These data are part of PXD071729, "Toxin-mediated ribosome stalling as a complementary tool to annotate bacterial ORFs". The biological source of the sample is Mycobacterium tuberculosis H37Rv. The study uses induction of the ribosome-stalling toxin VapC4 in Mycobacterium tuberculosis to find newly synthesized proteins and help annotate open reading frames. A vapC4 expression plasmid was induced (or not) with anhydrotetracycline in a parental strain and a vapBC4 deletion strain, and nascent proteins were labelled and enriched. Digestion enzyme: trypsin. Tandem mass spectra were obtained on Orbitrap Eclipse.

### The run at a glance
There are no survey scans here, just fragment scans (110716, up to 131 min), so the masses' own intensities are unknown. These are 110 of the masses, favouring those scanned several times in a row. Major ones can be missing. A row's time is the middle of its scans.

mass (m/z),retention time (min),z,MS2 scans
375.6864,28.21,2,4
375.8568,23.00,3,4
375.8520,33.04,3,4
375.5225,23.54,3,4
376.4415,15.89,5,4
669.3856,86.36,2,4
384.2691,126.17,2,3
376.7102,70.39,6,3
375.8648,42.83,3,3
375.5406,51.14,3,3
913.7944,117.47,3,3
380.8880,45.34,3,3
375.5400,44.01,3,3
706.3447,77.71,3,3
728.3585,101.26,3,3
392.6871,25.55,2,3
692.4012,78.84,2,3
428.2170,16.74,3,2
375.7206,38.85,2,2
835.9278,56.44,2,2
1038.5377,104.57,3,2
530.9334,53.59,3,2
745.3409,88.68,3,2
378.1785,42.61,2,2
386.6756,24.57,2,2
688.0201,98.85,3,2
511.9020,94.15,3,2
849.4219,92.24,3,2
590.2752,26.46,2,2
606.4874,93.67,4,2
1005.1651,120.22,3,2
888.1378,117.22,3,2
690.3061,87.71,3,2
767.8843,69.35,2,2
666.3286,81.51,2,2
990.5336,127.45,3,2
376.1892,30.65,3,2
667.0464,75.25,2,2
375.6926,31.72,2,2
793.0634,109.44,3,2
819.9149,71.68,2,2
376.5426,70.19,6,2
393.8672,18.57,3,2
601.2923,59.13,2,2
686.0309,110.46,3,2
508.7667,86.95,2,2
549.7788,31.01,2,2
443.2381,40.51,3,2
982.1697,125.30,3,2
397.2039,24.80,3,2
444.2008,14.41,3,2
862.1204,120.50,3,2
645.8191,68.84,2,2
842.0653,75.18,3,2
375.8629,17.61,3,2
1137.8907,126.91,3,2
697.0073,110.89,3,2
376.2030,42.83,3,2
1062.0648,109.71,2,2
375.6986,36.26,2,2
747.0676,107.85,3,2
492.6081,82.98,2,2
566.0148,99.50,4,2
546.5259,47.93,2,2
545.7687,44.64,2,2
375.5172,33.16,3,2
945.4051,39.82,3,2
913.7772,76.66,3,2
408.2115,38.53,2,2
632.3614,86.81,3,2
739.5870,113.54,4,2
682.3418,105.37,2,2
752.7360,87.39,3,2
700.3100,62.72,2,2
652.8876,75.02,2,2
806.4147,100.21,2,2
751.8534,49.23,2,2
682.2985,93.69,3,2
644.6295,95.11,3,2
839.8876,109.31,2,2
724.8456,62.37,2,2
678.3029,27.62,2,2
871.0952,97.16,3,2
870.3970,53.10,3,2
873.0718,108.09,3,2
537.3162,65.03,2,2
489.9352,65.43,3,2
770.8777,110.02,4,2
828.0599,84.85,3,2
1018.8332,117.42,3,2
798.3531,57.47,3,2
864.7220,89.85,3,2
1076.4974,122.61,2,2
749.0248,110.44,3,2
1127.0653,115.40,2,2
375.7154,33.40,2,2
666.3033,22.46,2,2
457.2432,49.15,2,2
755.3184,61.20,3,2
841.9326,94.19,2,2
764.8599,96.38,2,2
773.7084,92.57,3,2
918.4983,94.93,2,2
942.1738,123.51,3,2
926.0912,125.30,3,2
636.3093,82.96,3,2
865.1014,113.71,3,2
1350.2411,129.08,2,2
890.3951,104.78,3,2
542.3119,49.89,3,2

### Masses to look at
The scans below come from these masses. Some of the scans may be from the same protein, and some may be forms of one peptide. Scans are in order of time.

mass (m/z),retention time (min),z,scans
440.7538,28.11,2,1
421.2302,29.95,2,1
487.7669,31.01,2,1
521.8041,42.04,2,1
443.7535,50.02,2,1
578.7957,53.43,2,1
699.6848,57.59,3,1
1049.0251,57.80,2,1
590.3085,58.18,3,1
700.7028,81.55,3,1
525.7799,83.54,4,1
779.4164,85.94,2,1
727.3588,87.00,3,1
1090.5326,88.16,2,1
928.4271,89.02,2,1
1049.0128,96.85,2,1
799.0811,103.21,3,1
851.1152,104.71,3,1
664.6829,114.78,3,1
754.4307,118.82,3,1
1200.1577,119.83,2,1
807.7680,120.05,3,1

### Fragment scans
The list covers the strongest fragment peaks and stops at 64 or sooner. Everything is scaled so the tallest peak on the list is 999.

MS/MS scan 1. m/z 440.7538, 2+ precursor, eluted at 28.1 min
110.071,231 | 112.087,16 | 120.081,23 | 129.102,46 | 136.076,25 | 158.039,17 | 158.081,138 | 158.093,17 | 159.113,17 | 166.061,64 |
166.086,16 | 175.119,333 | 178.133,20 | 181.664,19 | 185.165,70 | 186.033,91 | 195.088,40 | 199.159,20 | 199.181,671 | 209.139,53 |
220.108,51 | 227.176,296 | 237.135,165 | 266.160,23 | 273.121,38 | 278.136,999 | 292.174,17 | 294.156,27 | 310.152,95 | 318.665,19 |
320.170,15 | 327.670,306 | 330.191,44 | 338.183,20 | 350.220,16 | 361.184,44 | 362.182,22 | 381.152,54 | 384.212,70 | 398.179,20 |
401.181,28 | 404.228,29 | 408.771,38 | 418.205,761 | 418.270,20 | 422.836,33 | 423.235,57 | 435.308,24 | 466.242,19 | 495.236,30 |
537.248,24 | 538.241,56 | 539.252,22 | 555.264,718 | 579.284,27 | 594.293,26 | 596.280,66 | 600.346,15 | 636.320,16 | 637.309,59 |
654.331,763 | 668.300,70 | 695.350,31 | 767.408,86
Peptide: LIVHGADR
Confidence: 0.99
Ion assignments:
- Imm-H, 110.07
- Imm-R-NH3, 112.09
- y1-NH3, 158.09
- y1, 175.12
- internal-HG, 195.09
- a2, 199.18
- internal-VH-CO, 209.14
- b2, 227.18
- internal-VH, 237.14
- y2-NH3, 273.12
- y5²⁺, 278.14
- internal-VHG, 294.16
- y6-H2O²⁺, 318.67
- y6²⁺, 327.67
- internal-IVH, 350.22
- y3, 361.18
- internal-HGAD, 381.15
- y7²⁺, 384.21
- y4-NH3, 401.18
- y4, 418.21
- y5-H2O, 537.25
- y5-NH3, 538.24
- y5, 555.26
- y6-H2O, 636.32
- y6-NH3, 637.31
- y6, 654.33

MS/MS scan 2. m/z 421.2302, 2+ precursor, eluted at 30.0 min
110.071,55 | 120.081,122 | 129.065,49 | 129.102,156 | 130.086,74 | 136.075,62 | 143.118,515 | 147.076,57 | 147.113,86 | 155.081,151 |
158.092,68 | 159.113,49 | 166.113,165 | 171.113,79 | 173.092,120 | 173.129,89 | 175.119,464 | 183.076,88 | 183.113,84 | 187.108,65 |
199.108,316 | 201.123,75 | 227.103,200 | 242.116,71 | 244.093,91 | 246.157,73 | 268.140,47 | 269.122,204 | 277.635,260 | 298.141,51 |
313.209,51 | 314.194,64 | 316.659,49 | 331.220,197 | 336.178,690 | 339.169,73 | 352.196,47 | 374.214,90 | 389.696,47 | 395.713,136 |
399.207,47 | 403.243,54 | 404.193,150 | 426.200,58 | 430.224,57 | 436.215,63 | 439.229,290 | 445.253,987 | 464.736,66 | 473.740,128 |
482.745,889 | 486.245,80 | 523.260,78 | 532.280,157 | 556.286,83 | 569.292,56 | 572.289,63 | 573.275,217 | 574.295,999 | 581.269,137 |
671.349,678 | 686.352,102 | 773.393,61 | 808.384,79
Peptide: GIPEAQAR
Confidence: 0.99
Ion assignments:
- a2, 143.12
- y1-NH3, 158.09
- b2, 171.11
- y1, 175.12
- internal-PE-CO, 199.11
- internal-PE, 227.10
- y2, 246.16
- internal-PEA, 298.14
- y6²⁺, 336.18
- y3, 374.21
- internal-PEAQ, 426.20
- y4, 445.25
- y5-H2O, 556.29
- y5, 574.30
- y6, 671.35

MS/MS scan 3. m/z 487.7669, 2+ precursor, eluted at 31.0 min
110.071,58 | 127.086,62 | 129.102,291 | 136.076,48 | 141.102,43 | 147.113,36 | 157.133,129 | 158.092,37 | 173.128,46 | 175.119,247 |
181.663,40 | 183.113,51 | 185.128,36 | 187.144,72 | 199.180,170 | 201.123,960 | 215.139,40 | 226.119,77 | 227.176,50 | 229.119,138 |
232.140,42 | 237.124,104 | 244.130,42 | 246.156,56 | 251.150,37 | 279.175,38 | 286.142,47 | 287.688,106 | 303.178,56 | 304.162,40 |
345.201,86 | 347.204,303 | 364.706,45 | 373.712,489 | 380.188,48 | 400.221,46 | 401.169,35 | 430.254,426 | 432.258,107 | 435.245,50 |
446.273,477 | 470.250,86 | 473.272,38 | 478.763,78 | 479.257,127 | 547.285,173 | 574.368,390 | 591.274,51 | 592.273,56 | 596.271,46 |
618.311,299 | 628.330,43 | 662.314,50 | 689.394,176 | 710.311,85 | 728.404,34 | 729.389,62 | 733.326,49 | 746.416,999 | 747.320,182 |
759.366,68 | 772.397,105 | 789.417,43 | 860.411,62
Peptide: DLGDKVTAR
Confidence: 0.99
Ion assignments:
- y1-NH3, 158.09
- y1, 175.12
- a2, 201.12
- b2, 229.12
- internal-DK, 244.13
- y2, 246.16
- y5-NH3²⁺, 279.18
- b3, 286.14
- y5²⁺, 287.69
- y6²⁺, 345.20
- y3, 347.20
- y7-H2O²⁺, 364.71
- y7²⁺, 373.71
- internal-GDKV, 400.22
- b4, 401.17
- y8²⁺, 430.25
- y4, 446.27
- precursor-H2O²⁺, 478.76
- precursor-NH3²⁺, 479.26
- y5, 574.37
- b6, 628.33
- y6, 689.39
- y7-H2O, 728.40
- y7, 746.42

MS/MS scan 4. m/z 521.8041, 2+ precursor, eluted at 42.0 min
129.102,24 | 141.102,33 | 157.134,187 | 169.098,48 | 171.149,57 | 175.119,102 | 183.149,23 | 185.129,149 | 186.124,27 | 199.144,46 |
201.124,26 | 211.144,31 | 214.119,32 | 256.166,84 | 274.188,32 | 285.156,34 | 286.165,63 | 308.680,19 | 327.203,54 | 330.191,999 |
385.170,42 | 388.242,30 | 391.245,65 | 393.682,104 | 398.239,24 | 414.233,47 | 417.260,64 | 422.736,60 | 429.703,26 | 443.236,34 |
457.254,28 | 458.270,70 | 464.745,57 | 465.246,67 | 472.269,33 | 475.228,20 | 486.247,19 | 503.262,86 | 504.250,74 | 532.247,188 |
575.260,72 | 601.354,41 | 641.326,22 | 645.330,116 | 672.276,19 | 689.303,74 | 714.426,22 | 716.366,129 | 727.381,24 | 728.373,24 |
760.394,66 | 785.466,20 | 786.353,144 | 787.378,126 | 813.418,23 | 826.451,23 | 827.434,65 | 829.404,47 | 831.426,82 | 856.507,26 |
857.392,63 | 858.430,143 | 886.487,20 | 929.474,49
Peptide: VVVEIDGRR
Confidence: 0.90
Ion assignments:
- a2, 171.15
- y1, 175.12
- b2, 199.14
- y5²⁺, 308.68
- y3, 388.24
- y7²⁺, 422.74
- y8²⁺, 472.27
- y4-NH3, 486.25
- y6-H2O, 727.38
- y6-NH3, 728.37
- y7-H2O, 826.45
- y7-NH3, 827.43
Looks chimeric with: LAAAALGGNER [z=2] - b2 185.13, b3 256.17, b4 327.20, b5 398.24, y4 475.23, y5 532.25, y6 645.33, y7 716.37, y10 929.47

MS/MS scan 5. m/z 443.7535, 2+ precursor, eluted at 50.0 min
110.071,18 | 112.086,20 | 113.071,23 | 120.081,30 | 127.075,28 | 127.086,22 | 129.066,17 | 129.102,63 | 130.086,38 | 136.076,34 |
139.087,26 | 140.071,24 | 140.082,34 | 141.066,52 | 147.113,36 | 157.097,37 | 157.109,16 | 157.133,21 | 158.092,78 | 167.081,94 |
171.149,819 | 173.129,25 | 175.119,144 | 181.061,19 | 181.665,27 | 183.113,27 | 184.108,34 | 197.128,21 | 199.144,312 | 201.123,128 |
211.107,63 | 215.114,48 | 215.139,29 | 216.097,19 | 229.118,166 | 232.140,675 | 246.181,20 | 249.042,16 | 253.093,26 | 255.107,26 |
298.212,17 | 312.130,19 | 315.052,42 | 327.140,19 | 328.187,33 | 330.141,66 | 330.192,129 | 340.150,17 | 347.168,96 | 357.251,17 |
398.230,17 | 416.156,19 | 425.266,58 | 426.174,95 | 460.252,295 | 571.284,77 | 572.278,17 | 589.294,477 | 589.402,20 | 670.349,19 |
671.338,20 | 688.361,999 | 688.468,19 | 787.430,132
Compared with scan 4, the neutral mass is about 156.10 Da lighter. The peaks in common include that scan's b2 and y1. Shifted by that mass: that scan's y3 to 232.14 (y2 here).
Peptide: VVVEIDGR
Confidence: 0.99
Ion assignments:
- Imm-R-NH3, 112.09
- y1-H2O, 157.11
- y1-NH3, 158.09
- a2, 171.15
- y1, 175.12
- b2, 199.14
- internal-VE-CO, 201.12
- internal-VE-H2O, 211.11
- y2-NH3, 215.11
- internal-VE, 229.12
- y2, 232.14
- b3, 298.21
- internal-VVE, 328.19
- y3-NH3, 330.14
- y3, 347.17
- y4, 460.25
- y5-H2O, 571.28
- y5, 589.29
- y6-H2O, 670.35
- y6-NH3, 671.34
- y6, 688.36
- y7, 787.43

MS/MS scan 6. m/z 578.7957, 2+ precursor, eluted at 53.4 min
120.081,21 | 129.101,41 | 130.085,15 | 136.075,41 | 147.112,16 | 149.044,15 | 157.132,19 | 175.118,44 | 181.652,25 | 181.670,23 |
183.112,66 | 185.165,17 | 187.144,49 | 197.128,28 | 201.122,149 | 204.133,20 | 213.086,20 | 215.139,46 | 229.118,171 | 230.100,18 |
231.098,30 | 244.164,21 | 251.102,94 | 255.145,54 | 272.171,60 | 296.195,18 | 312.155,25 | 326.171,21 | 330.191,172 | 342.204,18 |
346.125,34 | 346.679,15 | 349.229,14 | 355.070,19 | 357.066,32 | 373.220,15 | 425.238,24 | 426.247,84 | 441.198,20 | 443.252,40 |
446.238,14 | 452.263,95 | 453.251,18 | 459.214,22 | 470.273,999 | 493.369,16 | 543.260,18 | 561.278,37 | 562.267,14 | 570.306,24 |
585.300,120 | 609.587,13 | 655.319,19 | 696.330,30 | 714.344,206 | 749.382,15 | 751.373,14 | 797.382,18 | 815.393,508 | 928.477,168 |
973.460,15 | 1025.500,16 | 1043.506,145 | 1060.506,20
Peptide: LDITEDPTPR
Confidence: 0.99
Ion assignments:
- y1, 175.12
- internal-IT-CO, 187.14
- internal-IT-H2O, 197.13
- a2, 201.12
- internal-DP, 213.09
- internal-IT, 215.14
- b2, 229.12
- internal-TE, 231.10
- y2-NH3, 255.15
- y2, 272.17
- b3, 342.20
- internal-TED, 346.13
- y3, 373.22
- b4-H2O, 425.24
- b4, 443.25
- y4-H2O, 452.26
- y4-NH3, 453.25
- internal-DITE, 459.21
- y4, 470.27
- y5, 585.30
- y6-H2O, 696.33
- y6, 714.34
- y7-H2O, 797.38
- y7, 815.39
- y8, 928.48
- y9-H2O, 1025.50
- y9, 1043.51

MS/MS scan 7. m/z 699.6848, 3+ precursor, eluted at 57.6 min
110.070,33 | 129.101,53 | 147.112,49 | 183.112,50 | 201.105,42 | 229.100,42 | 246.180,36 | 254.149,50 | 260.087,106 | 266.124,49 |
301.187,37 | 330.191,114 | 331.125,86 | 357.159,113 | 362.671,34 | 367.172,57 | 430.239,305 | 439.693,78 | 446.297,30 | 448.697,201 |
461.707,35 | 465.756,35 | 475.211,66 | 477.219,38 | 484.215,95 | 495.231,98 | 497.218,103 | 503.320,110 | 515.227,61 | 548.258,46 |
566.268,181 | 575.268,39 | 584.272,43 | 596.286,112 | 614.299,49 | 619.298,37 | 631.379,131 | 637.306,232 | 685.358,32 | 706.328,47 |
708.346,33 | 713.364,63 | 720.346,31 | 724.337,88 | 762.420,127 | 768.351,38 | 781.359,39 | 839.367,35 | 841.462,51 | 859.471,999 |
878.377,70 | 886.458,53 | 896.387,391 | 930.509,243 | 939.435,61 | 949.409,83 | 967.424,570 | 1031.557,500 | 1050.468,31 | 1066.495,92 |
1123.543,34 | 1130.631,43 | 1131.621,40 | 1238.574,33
Peptide: GAHTGAAASGDAVTAPMQGTVVK
Confidence: 0.99
Ion assignments:
- Imm-H, 110.07
- y1-H2O, 129.10
- y1, 147.11
- internal-PM-CO, 201.11
- internal-PM, 229.10
- y2, 246.18
- internal-SGD, 260.09
- b3, 266.12
- internal-ASGD, 331.13
- internal-PMQ, 357.16
- b9²⁺, 362.67
- b4, 367.17
- y8²⁺, 430.24
- b11-H2O²⁺, 439.69
- y4, 446.30
- b11²⁺, 448.70
- y9²⁺, 465.76
- b12-H2O²⁺, 475.21
- b6-H2O, 477.22
- b12²⁺, 484.22
- b6, 495.23
- y5, 503.32
- internal-PMQGT, 515.23
- b7-H2O, 548.26
- b7, 566.27
- b14-H2O²⁺, 575.27
- b14²⁺, 584.27
- internal-PMQGTV, 614.30
- b8-H2O, 619.30
- y6, 631.38
- b8, 637.31
- b9-H2O, 706.33
- b9, 724.34
- y7, 762.42
- b10, 781.36
- y8-H2O, 841.46
- y8, 859.47
- b11-H2O, 878.38
- b11, 896.39
- y9, 930.51
- a12, 939.44
- b12-H2O, 949.41
- b12, 967.42
- y10, 1031.56
- b13, 1066.50
- y11, 1130.63
- b15, 1238.57

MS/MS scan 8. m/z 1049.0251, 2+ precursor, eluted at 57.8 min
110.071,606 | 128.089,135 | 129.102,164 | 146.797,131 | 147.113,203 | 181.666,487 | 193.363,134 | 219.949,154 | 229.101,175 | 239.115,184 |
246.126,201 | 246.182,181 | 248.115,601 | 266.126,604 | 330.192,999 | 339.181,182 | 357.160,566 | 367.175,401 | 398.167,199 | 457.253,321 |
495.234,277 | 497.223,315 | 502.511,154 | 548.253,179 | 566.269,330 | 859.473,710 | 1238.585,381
Same neutral mass as scan 7, in a different charge state and at about the same time. Recurring here: scan 7's b3, b4, b6, b7, b15, y1, y2 and y8.
Peptide: GAHTGAAASGDAVTAPMQGTVVK
Confidence: 0.90
Ion assignments:
- Imm-H, 110.07
- y1-H2O, 129.10
- y1, 147.11
- internal-PM, 229.10
- internal-HT, 239.12
- y2, 246.18
- b3-H2O, 248.12
- b3, 266.13
- a4, 339.18
- internal-PMQ, 357.16
- b4, 367.18
- b6, 495.23
- b7-H2O, 548.25
- b7, 566.27
- y8, 859.47
- b15, 1238.59

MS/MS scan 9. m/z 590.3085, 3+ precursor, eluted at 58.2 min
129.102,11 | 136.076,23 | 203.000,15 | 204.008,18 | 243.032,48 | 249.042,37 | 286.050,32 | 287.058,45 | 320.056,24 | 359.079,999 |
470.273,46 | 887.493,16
Peptide: IANGEKLDITEDPTPR
Confidence: 0.60
Ion assignments:
- y4, 470.27

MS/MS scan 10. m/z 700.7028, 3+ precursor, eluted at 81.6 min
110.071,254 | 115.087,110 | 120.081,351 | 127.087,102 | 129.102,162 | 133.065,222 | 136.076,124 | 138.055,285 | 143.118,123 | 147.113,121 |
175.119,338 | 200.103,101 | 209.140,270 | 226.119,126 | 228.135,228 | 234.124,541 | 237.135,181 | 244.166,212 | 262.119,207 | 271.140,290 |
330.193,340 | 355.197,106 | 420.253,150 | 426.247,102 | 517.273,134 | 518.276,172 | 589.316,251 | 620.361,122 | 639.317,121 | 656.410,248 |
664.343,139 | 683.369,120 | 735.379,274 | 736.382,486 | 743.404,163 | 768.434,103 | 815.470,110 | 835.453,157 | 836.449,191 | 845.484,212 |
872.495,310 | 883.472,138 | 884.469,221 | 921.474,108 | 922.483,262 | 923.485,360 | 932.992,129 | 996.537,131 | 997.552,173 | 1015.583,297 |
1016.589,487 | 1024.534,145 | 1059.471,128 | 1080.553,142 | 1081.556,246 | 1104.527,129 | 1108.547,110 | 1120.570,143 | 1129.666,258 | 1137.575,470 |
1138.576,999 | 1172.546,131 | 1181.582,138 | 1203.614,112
Peptide: HVEAQVIADQHGNVVVAGTR
Confidence: 0.85
Runners-up: HVEAQVAIDQHGNVVVAGTR [0.05]
These differ by one swap of neighbours.
Ion assignments for the leading candidate:
- Imm-H, 110.07
- y1, 175.12
- a2, 209.14
- b2, 237.14
- b6, 664.34
- y8, 815.47
- y9, 872.50
- b17²⁺, 884.47
- y18-H2O²⁺, 923.49

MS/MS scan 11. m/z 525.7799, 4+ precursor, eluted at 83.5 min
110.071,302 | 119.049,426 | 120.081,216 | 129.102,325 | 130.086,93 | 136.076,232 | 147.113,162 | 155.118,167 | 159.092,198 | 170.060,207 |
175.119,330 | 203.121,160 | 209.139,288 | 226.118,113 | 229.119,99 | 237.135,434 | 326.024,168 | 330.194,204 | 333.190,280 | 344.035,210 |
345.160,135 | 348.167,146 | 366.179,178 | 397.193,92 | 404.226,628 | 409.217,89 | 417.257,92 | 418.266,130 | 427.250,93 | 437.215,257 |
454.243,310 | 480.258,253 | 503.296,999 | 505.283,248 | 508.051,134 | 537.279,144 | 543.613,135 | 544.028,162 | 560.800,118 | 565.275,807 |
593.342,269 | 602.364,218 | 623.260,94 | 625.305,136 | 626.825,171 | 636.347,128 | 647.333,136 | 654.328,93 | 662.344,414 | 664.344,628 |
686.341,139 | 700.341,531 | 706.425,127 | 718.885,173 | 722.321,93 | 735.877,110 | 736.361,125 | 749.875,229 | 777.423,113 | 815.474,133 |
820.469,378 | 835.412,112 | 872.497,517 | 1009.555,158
Same neutral mass as scan 10, at another charge, but 2 min later. The peaks in common include scan 10's b2, b6, y1, y8 and y9.
Peptide: HVEAQVIADQHGNVVVAGTR
Confidence: 0.99
Ion assignments:
- Imm-H, 110.07
- y1, 175.12
- a2, 209.14
- internal-VE, 229.12
- b2, 237.14
- y3, 333.19
- b3-H2O, 348.17
- b3, 366.18
- y4, 404.23
- b4, 437.22
- y5, 503.30
- y10²⁺, 505.28
- b10-H2O²⁺, 537.28
- y11-NH3²⁺, 560.80
- b5, 565.28
- y6, 602.36
- y12²⁺, 626.83
- a6, 636.35
- y13²⁺, 662.34
- b6, 664.34
- b13²⁺, 700.34
- y14²⁺, 718.89
- b14²⁺, 749.88
- b7, 777.42
- y8, 815.47
- y9, 872.50
- y10, 1009.56
Looks chimeric with: VMNLIAAYR [z=2] - b3 345.16, y4 480.26, y5 593.34, y6 706.43, y7 820.47

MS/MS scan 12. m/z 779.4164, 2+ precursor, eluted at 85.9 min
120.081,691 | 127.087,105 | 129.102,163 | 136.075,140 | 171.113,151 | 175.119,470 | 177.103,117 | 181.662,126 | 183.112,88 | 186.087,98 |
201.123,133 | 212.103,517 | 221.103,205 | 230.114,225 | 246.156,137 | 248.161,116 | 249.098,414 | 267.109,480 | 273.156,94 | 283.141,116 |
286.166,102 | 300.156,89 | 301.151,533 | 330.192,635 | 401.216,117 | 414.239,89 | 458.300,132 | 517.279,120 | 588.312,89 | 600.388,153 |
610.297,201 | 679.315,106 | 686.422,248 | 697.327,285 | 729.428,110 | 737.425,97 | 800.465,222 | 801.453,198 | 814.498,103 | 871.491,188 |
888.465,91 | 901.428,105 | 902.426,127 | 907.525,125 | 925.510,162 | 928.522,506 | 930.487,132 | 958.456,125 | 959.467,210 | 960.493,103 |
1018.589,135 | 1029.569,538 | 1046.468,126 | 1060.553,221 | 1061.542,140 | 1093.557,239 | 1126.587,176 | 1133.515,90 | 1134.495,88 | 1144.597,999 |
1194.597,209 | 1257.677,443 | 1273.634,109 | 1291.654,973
Peptide: ASAAIDTGAAEQLLAR
Confidence: 0.99
Ion assignments:
- y1, 175.12
- b3-H2O, 212.10
- b3, 230.11
- y2, 246.16
- a4, 273.16
- b4-H2O, 283.14
- internal-AID, 300.16
- b4, 301.15
- b5, 414.24
- y5, 600.39
- y6, 729.43
- y7, 800.47
- y8, 871.49
- y9, 928.52
- b11, 958.46
- y10, 1029.57
- y11-H2O, 1126.59
- y11, 1144.60
- y12, 1257.68

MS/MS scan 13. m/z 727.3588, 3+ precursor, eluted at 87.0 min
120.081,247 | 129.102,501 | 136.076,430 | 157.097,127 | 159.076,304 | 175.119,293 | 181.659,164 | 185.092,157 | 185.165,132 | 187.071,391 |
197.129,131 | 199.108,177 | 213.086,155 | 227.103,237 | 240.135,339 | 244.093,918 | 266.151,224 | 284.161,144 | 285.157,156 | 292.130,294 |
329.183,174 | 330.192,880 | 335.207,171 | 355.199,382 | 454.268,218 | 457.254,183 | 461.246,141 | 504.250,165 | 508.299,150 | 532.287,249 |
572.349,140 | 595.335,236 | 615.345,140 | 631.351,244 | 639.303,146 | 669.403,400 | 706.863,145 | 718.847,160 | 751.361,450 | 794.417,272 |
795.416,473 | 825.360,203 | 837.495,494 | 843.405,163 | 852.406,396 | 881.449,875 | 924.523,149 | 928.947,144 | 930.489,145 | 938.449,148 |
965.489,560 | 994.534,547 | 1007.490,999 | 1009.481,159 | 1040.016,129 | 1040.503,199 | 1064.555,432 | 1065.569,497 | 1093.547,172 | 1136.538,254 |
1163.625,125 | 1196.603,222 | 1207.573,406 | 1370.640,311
Peptide: DAGLPSVAVYAEPDAESPHVR
Confidence: 0.99
Ion assignments:
- Imm-Y, 136.08
- a2, 159.08
- y1, 175.12
- b2, 187.07
- b3, 244.09
- internal-PSV-H2O, 266.15
- internal-PSV, 284.16
- internal-GLPS, 355.20
- internal-PSVAV, 454.27
- y9²⁺, 504.25
- y4, 508.30
- y5, 595.34
- y7, 795.42
- y9, 1007.49
- y10, 1136.54
- y11, 1207.57
- y12, 1370.64

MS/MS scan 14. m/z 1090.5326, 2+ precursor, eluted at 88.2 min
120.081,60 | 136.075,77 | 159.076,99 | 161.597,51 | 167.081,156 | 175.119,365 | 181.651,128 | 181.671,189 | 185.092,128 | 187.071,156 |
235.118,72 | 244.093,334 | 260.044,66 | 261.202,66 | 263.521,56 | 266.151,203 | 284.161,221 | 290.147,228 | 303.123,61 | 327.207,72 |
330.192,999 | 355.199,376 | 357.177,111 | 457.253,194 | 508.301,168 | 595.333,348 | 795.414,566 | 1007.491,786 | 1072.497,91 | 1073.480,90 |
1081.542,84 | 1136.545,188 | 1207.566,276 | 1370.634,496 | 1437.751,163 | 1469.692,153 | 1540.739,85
Same neutral mass as scan 13, in a different charge state. Shared peaks include that scan's y1, y4, y5, y7, y9, y10, y11 and y12.
Peptide: DAGLPSVAVYAEPDAESPHVR
Confidence: 0.99
Ion assignments:
- Imm-Y, 136.08
- a2, 159.08
- internal-PS-H2O, 167.08
- y1, 175.12
- internal-PS, 185.09
- b2, 187.07
- internal-PH, 235.12
- b3, 244.09
- internal-PSV-H2O, 266.15
- internal-PSV, 284.16
- internal-GLPS, 355.20
- b4, 357.18
- y4, 508.30
- y5, 595.33
- y7, 795.41
- y9, 1007.49
- precursor-H2O²⁺, 1081.54
- y10, 1136.55
- y11, 1207.57
- y12, 1370.63
- y13, 1469.69
- y14, 1540.74

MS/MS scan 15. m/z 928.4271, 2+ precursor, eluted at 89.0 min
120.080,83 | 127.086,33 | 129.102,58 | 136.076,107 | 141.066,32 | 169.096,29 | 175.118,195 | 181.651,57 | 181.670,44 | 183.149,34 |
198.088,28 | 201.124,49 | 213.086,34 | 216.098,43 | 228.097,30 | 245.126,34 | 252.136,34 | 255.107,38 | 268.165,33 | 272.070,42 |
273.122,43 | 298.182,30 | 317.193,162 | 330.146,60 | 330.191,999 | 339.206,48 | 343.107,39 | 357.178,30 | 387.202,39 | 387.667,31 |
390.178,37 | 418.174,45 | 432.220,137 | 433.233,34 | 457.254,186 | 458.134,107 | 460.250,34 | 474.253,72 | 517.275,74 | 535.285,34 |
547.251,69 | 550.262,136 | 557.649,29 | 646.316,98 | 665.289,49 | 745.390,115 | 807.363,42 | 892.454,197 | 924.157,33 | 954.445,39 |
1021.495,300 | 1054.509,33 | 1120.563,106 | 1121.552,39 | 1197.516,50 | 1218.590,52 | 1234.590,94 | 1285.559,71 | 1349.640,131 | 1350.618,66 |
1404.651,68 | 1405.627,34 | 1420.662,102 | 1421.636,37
Peptide: GGGTYADNVEFVVDDAAR
Confidence: 0.95
Ion assignments:
- Imm-F, 120.08
- Imm-Y, 136.08
- y1, 175.12
- internal-GGT-H2O, 198.09
- internal-GGT, 216.10
- a4, 245.13
- b4-H2O, 255.11
- b4, 273.12
- y3, 317.19
- b5-H2O, 418.17
- y4, 432.22
- y5, 547.25
- y6, 646.32
- y7, 745.39
- y8, 892.45
- y9, 1021.50
- y10, 1120.56
- y11, 1234.59
- y12, 1349.64
- y13, 1420.66

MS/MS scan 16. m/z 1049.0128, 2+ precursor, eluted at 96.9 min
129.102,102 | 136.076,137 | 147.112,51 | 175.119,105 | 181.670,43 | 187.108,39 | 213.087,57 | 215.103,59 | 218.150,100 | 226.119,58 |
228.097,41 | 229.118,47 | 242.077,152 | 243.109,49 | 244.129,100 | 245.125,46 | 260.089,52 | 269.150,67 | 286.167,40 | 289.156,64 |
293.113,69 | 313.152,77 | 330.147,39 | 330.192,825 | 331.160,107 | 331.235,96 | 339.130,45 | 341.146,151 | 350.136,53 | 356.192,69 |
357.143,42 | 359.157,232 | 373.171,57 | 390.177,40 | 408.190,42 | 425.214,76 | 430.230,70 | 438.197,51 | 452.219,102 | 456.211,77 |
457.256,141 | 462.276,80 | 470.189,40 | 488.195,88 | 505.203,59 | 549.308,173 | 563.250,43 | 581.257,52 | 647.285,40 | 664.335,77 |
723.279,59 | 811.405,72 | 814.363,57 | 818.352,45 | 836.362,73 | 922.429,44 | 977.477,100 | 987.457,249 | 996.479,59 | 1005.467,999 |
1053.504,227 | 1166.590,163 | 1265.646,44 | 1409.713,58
Peptide: VDSGVETGSVIGGQFDSMLAK
Confidence: 0.99
Ion assignments:
- y1-H2O, 129.10
- y1, 147.11
- a2, 187.11
- b2, 215.10
- y2, 218.15
- internal-SGV-H2O, 226.12
- internal-DSG-H2O, 242.08
- internal-GGQ, 243.11
- internal-SGV, 244.13
- internal-DSG, 260.09
- a4, 331.16
- y3, 331.24
- b4-H2O, 341.15
- internal-FDS, 350.14
- internal-IGGQ, 356.19
- b4, 359.16
- internal-SGVE, 373.17
- internal-GGQF, 390.18
- y4, 462.28
- y5, 549.31
- y6, 664.34
- y7, 811.41
- b9-H2O, 814.36
- y8-NH3, 922.43
- y9, 996.48
- y10, 1053.50
- y11, 1166.59
- y14, 1409.71

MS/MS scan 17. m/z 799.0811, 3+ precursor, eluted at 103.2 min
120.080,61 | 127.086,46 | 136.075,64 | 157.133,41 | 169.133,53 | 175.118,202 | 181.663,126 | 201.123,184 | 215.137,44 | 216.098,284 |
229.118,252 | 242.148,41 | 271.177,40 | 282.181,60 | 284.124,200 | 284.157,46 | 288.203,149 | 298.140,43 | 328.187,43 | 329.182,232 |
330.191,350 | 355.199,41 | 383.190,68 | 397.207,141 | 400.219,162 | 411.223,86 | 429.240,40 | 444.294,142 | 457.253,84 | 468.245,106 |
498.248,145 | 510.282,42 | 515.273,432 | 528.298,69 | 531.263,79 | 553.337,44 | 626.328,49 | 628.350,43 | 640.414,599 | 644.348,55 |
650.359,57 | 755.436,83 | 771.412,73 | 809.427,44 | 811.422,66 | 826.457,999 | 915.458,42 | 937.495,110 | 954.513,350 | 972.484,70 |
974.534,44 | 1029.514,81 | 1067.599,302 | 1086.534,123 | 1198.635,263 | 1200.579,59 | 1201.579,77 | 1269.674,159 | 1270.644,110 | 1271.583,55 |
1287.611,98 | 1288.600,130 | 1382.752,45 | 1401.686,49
Peptide: VEVSLPADLALSNGGGC[+57.0215]DPVGVIR
Confidence: 0.99
Ion assignments:
- y1, 175.12
- a2, 201.12
- b2, 229.12
- y2-NH3, 271.18
- internal-LPA, 282.18
- internal-PAD, 284.12
- y2, 288.20
- b3, 328.19
- b4-H2O, 397.21
- y4, 444.29
- internal-PADLA, 468.25
- b5, 528.30
- y6, 640.41
- y7, 755.44
- b8, 811.42
- y9, 972.48
- y10, 1029.51
- y11, 1086.53
- y12, 1200.58
- y12 M+1, 1201.58
- y13, 1287.61
Looks chimeric with: TNLAMLQPTIPGWR [z=2] - b2 216.10, b3 329.18, b4 400.22, y4 515.27, b5 531.26, y7 826.46, y8 954.51, y9 1067.60, y10 1198.64, y11 1269.67, y12 1382.75

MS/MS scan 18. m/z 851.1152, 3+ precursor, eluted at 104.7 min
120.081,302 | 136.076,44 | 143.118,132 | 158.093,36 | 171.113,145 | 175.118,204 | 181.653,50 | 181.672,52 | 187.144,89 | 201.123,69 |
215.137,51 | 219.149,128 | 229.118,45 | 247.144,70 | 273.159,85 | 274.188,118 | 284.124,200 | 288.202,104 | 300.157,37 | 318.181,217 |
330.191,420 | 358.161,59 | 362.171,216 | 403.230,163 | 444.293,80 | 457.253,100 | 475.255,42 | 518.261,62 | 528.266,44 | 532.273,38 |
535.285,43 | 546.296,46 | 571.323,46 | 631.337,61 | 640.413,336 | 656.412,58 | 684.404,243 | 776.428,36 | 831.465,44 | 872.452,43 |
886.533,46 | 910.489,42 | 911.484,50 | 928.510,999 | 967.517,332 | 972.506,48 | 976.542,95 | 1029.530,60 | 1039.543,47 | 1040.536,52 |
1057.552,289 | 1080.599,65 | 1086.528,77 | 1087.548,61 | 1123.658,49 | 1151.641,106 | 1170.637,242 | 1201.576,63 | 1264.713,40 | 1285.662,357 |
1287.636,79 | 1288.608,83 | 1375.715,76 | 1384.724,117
Compared with scan 17, this peptide measures about 156.10 Da heavier. The peaks in common include scan 17's y1, y2, y4, y6, y9, y10, y11 and y13. Moved by the same mass: scan 17's b5 to 684.40 (b6 here), b8 to 967.52 (b9 here).
Peptide: RVEVSLPADLALSNGGGC[+57.0215]DPVGVIR
Confidence: 0.99
Ion assignments:
- b2-NH3²⁺, 120.08
- y1-NH3, 158.09
- y1, 175.12
- internal-PAD, 284.12
- y2, 288.20
- internal-ADL, 300.16
- y4, 444.29
- b9-H2O²⁺, 475.26
- b5, 571.32
- y6, 640.41
- a6, 656.41
- b6, 684.40
- b9, 967.52
- y9, 972.51
- y10, 1029.53
- b10, 1080.60
- y11, 1086.53
- b11, 1151.64
- b12, 1264.71
- y13, 1287.64

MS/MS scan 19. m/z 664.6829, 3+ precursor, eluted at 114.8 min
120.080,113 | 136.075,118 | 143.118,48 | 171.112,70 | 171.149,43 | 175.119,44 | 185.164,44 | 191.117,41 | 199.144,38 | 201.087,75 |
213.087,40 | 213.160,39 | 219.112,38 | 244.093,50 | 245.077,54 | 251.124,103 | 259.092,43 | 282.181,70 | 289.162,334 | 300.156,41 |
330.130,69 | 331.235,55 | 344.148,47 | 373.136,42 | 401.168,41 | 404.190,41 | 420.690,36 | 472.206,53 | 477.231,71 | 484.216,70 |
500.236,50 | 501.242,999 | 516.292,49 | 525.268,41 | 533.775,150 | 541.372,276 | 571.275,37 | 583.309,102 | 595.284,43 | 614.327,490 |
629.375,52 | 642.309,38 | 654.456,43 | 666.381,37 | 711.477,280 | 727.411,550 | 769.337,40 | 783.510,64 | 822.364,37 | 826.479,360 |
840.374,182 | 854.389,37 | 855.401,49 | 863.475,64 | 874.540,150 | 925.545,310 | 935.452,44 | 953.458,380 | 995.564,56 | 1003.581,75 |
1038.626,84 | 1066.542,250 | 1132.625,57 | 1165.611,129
Peptide: GADEVVAFAEEYGLPIAIK
Confidence: 0.99
Ion assignments:
- Imm-F, 120.08
- Imm-Y, 136.08
- b3, 244.09
- y3, 331.24
- b4, 373.14
- b5, 472.21
- y5, 541.37
- b6, 571.28
- b7, 642.31
- y6, 654.46
- y7, 711.48
- y8, 874.54
- y9, 1003.58
- y10, 1132.63
Looks chimeric with: VAEEAGPDALIVVLLPDGGR [z=3] - b2 171.11, y1 175.12, y3 289.16, b3 300.16, y4 404.19, b5 500.24, y5 501.24, y6 614.33, y7 727.41, b8 769.34, y8 826.48, b9 840.37, y9 925.55, b10 953.46, y10 1038.63, b11 1066.54, b12 1165.61

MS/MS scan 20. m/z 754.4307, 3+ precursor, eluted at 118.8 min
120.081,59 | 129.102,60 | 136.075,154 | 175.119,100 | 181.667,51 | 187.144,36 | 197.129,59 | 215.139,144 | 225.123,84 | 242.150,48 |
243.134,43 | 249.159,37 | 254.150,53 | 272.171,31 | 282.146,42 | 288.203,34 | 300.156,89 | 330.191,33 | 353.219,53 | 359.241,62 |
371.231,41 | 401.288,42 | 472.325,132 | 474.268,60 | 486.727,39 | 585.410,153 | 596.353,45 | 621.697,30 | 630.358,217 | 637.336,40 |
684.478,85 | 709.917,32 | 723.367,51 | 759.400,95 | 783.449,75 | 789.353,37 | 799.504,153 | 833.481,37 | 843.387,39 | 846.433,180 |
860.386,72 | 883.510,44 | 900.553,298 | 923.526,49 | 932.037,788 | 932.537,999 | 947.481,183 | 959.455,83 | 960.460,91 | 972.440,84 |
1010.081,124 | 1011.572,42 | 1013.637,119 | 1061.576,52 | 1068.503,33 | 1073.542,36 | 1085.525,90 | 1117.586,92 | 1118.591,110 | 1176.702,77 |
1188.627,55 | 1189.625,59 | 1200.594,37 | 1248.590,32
Peptide: EIGVPTVFNLLGPLTNPARPR
Confidence: 0.90
Ion assignments:
- Imm-F, 120.08
- y1, 175.12
- a2, 215.14
- b2-H2O, 225.12
- b2, 243.13
- internal-GVP, 254.15
- y2, 272.17
- b3-H2O, 282.15
- b3, 300.16
- y13²⁺, 709.92
- y14²⁺, 783.45
- y16²⁺, 883.51
- y17-NH3²⁺, 923.53
- y17²⁺, 932.04
- y17²⁺ M+1, 932.54
- y19²⁺, 1010.08
Looks chimeric with: ASGEMLEAAVIAGLTSEGVDALR [z=3] - y2 288.20, y3 359.24, y4 474.27, y6 630.36, y7 759.40, y8 846.43, b9 860.39, y9 947.48, b10 959.46, y11 1117.59, y12 1188.63, b13 1200.59

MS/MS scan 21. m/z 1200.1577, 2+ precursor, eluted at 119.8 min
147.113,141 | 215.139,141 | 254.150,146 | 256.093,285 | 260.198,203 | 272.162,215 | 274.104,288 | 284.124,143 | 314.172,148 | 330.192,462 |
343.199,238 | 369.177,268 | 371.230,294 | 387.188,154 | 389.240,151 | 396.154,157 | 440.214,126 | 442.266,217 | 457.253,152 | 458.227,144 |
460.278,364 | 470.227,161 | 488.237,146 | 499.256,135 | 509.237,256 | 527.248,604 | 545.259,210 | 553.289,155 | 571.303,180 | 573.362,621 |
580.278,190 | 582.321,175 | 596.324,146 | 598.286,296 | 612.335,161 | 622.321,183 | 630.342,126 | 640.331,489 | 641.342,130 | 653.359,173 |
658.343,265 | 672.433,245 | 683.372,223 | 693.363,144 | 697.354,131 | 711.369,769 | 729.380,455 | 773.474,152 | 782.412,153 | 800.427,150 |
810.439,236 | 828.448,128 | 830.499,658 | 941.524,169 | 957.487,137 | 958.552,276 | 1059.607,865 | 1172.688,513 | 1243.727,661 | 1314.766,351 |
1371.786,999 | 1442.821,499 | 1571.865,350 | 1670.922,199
Peptide: DGTITGLAVEAGAAITQGTVLAEIK
Confidence: 0.99
Ion assignments:
- y1, 147.11
- internal-TI, 215.14
- internal-GTI-H2O, 254.15
- b3-H2O, 256.09
- y2, 260.20
- internal-GTI, 272.16
- b3, 274.10
- internal-LAE, 314.17
- internal-ITQ, 343.20
- b4-H2O, 369.18
- y3-H2O, 371.23
- b4, 387.19
- y3, 389.24
- y4-H2O, 442.27
- y4, 460.28
- b5-H2O, 470.23
- b5, 488.24
- b6-H2O, 527.25
- b6, 545.26
- y5, 573.36
- a7, 630.34
- b7-H2O, 640.33
- b7, 658.34
- y6, 672.43
- b8-H2O, 711.37
- b8, 729.38
- y7, 773.47
- b9-H2O, 810.44
- b9, 828.45
- y8, 830.50
- y9-NH3, 941.52
- b10, 957.49
- y9, 958.55
- y10, 1059.61
- y11, 1172.69
- y12, 1243.73
- y13, 1314.77
- y14, 1371.79
- y15, 1442.82
- y16, 1571.87
- y17, 1670.92

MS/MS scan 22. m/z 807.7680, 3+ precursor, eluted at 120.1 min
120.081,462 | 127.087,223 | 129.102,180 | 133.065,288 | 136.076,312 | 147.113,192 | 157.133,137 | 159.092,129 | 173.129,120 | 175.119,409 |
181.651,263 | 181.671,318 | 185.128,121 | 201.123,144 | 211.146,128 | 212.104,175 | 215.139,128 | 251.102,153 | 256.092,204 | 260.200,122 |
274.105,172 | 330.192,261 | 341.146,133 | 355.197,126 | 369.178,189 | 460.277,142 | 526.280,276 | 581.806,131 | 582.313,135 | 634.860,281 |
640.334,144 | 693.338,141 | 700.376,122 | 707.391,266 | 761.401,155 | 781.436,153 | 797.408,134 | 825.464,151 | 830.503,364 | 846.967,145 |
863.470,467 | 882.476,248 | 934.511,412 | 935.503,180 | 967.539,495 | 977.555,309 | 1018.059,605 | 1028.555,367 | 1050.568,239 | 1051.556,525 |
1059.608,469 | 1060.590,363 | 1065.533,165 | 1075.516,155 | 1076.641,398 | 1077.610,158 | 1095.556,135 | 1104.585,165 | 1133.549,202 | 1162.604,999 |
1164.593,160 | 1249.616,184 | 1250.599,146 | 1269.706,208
Peptide: DGTITGLAVEAGAAITQGTVLAEIK and a sodium ion in place of a proton (+21.982 Da), position not fixed by the fragments
Confidence: 0.40
Ion assignments:
- y1-H2O, 129.10
- y1, 147.11
- b3-H2O, 256.09
- y2, 260.20
- b3, 274.11
- b4-H2O, 369.18
- y4, 460.28
- b7-H2O, 640.33
- y8, 830.50
- y17²⁺, 846.97
- y18²⁺, 882.48
- y20²⁺, 967.54
- y21²⁺, 1018.06
- y10, 1059.61
- b14, 1249.62

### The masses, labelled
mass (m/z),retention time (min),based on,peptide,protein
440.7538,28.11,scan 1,LIVHGADR,accA3
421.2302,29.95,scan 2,GIPEAQAR,Rv1462 (or a close relative)
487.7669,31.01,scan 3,DLGDKVTAR,accA3
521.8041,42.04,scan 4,VVVEIDGRR,accA3
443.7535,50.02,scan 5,VVVEIDGR,accA3 (or a close relative)
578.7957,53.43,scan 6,LDITEDPTPR,accA3
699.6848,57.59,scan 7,GAHTGAAASGDAVTAPMQGTVVK,accA3
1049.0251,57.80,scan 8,GAHTGAAASGDAVTAPMQGTVVK,accA3
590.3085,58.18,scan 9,IANGEKLDITEDPTPR (uncertain),"accA3, if the peptide is right"
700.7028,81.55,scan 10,HVEAQVIADQHGNVVVAGTR,accA3
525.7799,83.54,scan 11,HVEAQVIADQHGNVVVAGTR,accA3
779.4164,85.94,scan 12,ASAAIDTGAAEQLLAR,trpD
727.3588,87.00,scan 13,DAGLPSVAVYAEPDAESPHVR,accA3
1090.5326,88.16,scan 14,DAGLPSVAVYAEPDAESPHVR,accA3
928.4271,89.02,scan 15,GGGTYADNVEFVVDDAAR,Rv1462 (or a close relative)
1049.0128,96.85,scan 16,VDSGVETGSVIGGQFDSMLAK,accA3
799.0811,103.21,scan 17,VEVSLPADLALSNGGGC[+57.0215]DPVGVIR,accA3
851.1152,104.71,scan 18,RVEVSLPADLALSNGGGC[+57.0215]DPVGVIR,accA3
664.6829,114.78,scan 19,GADEVVAFAEEYGLPIAIK,accA3
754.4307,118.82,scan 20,EIGVPTVFNLLGPLTNPARPR,trpD
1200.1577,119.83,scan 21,DGTITGLAVEAGAAITQGTVLAEIK,accA3
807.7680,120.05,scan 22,"DGTITGLAVEAGAAITQGTVLAEIK, carrying a sodium ion in place of a proton (+21.982 Da) at an undetermined site (only a guess)","accA3, if the peptide is right"

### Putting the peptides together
- Scans 1, 3, 4, 5, 6, 7, 8, 10, 11, 13, 14, 16, 17, 18, 19 and 21: 13 peptides of Biotin-dependent acyl-coenzyme A carboxylase alpha3 subunit (accA3, P96890). These scans cover residues 33-53, 122-130, 150-168, 218-237, 331-340, 377-405, 481-513, 522-544 and 576-600 of its 600 residues. 1 of the peptides could also come from a close relative. Scans 9 and 22 may belong here too.
- Scans 2 and 15: 2 peptides of Iron-sulfur cluster assembly SufBD family protein Rv1462 (Rv1462, P9WFP5). These scans cover residues 154-171 and 346-353 of its 397 residues. Each could also come from a close relative.
- Scans 12 and 20: 2 peptides of Anthranilate phosphoribosyltransferase (trpD, P9WFX5). These scans cover residues 195-215 and 347-362 of its 370 residues.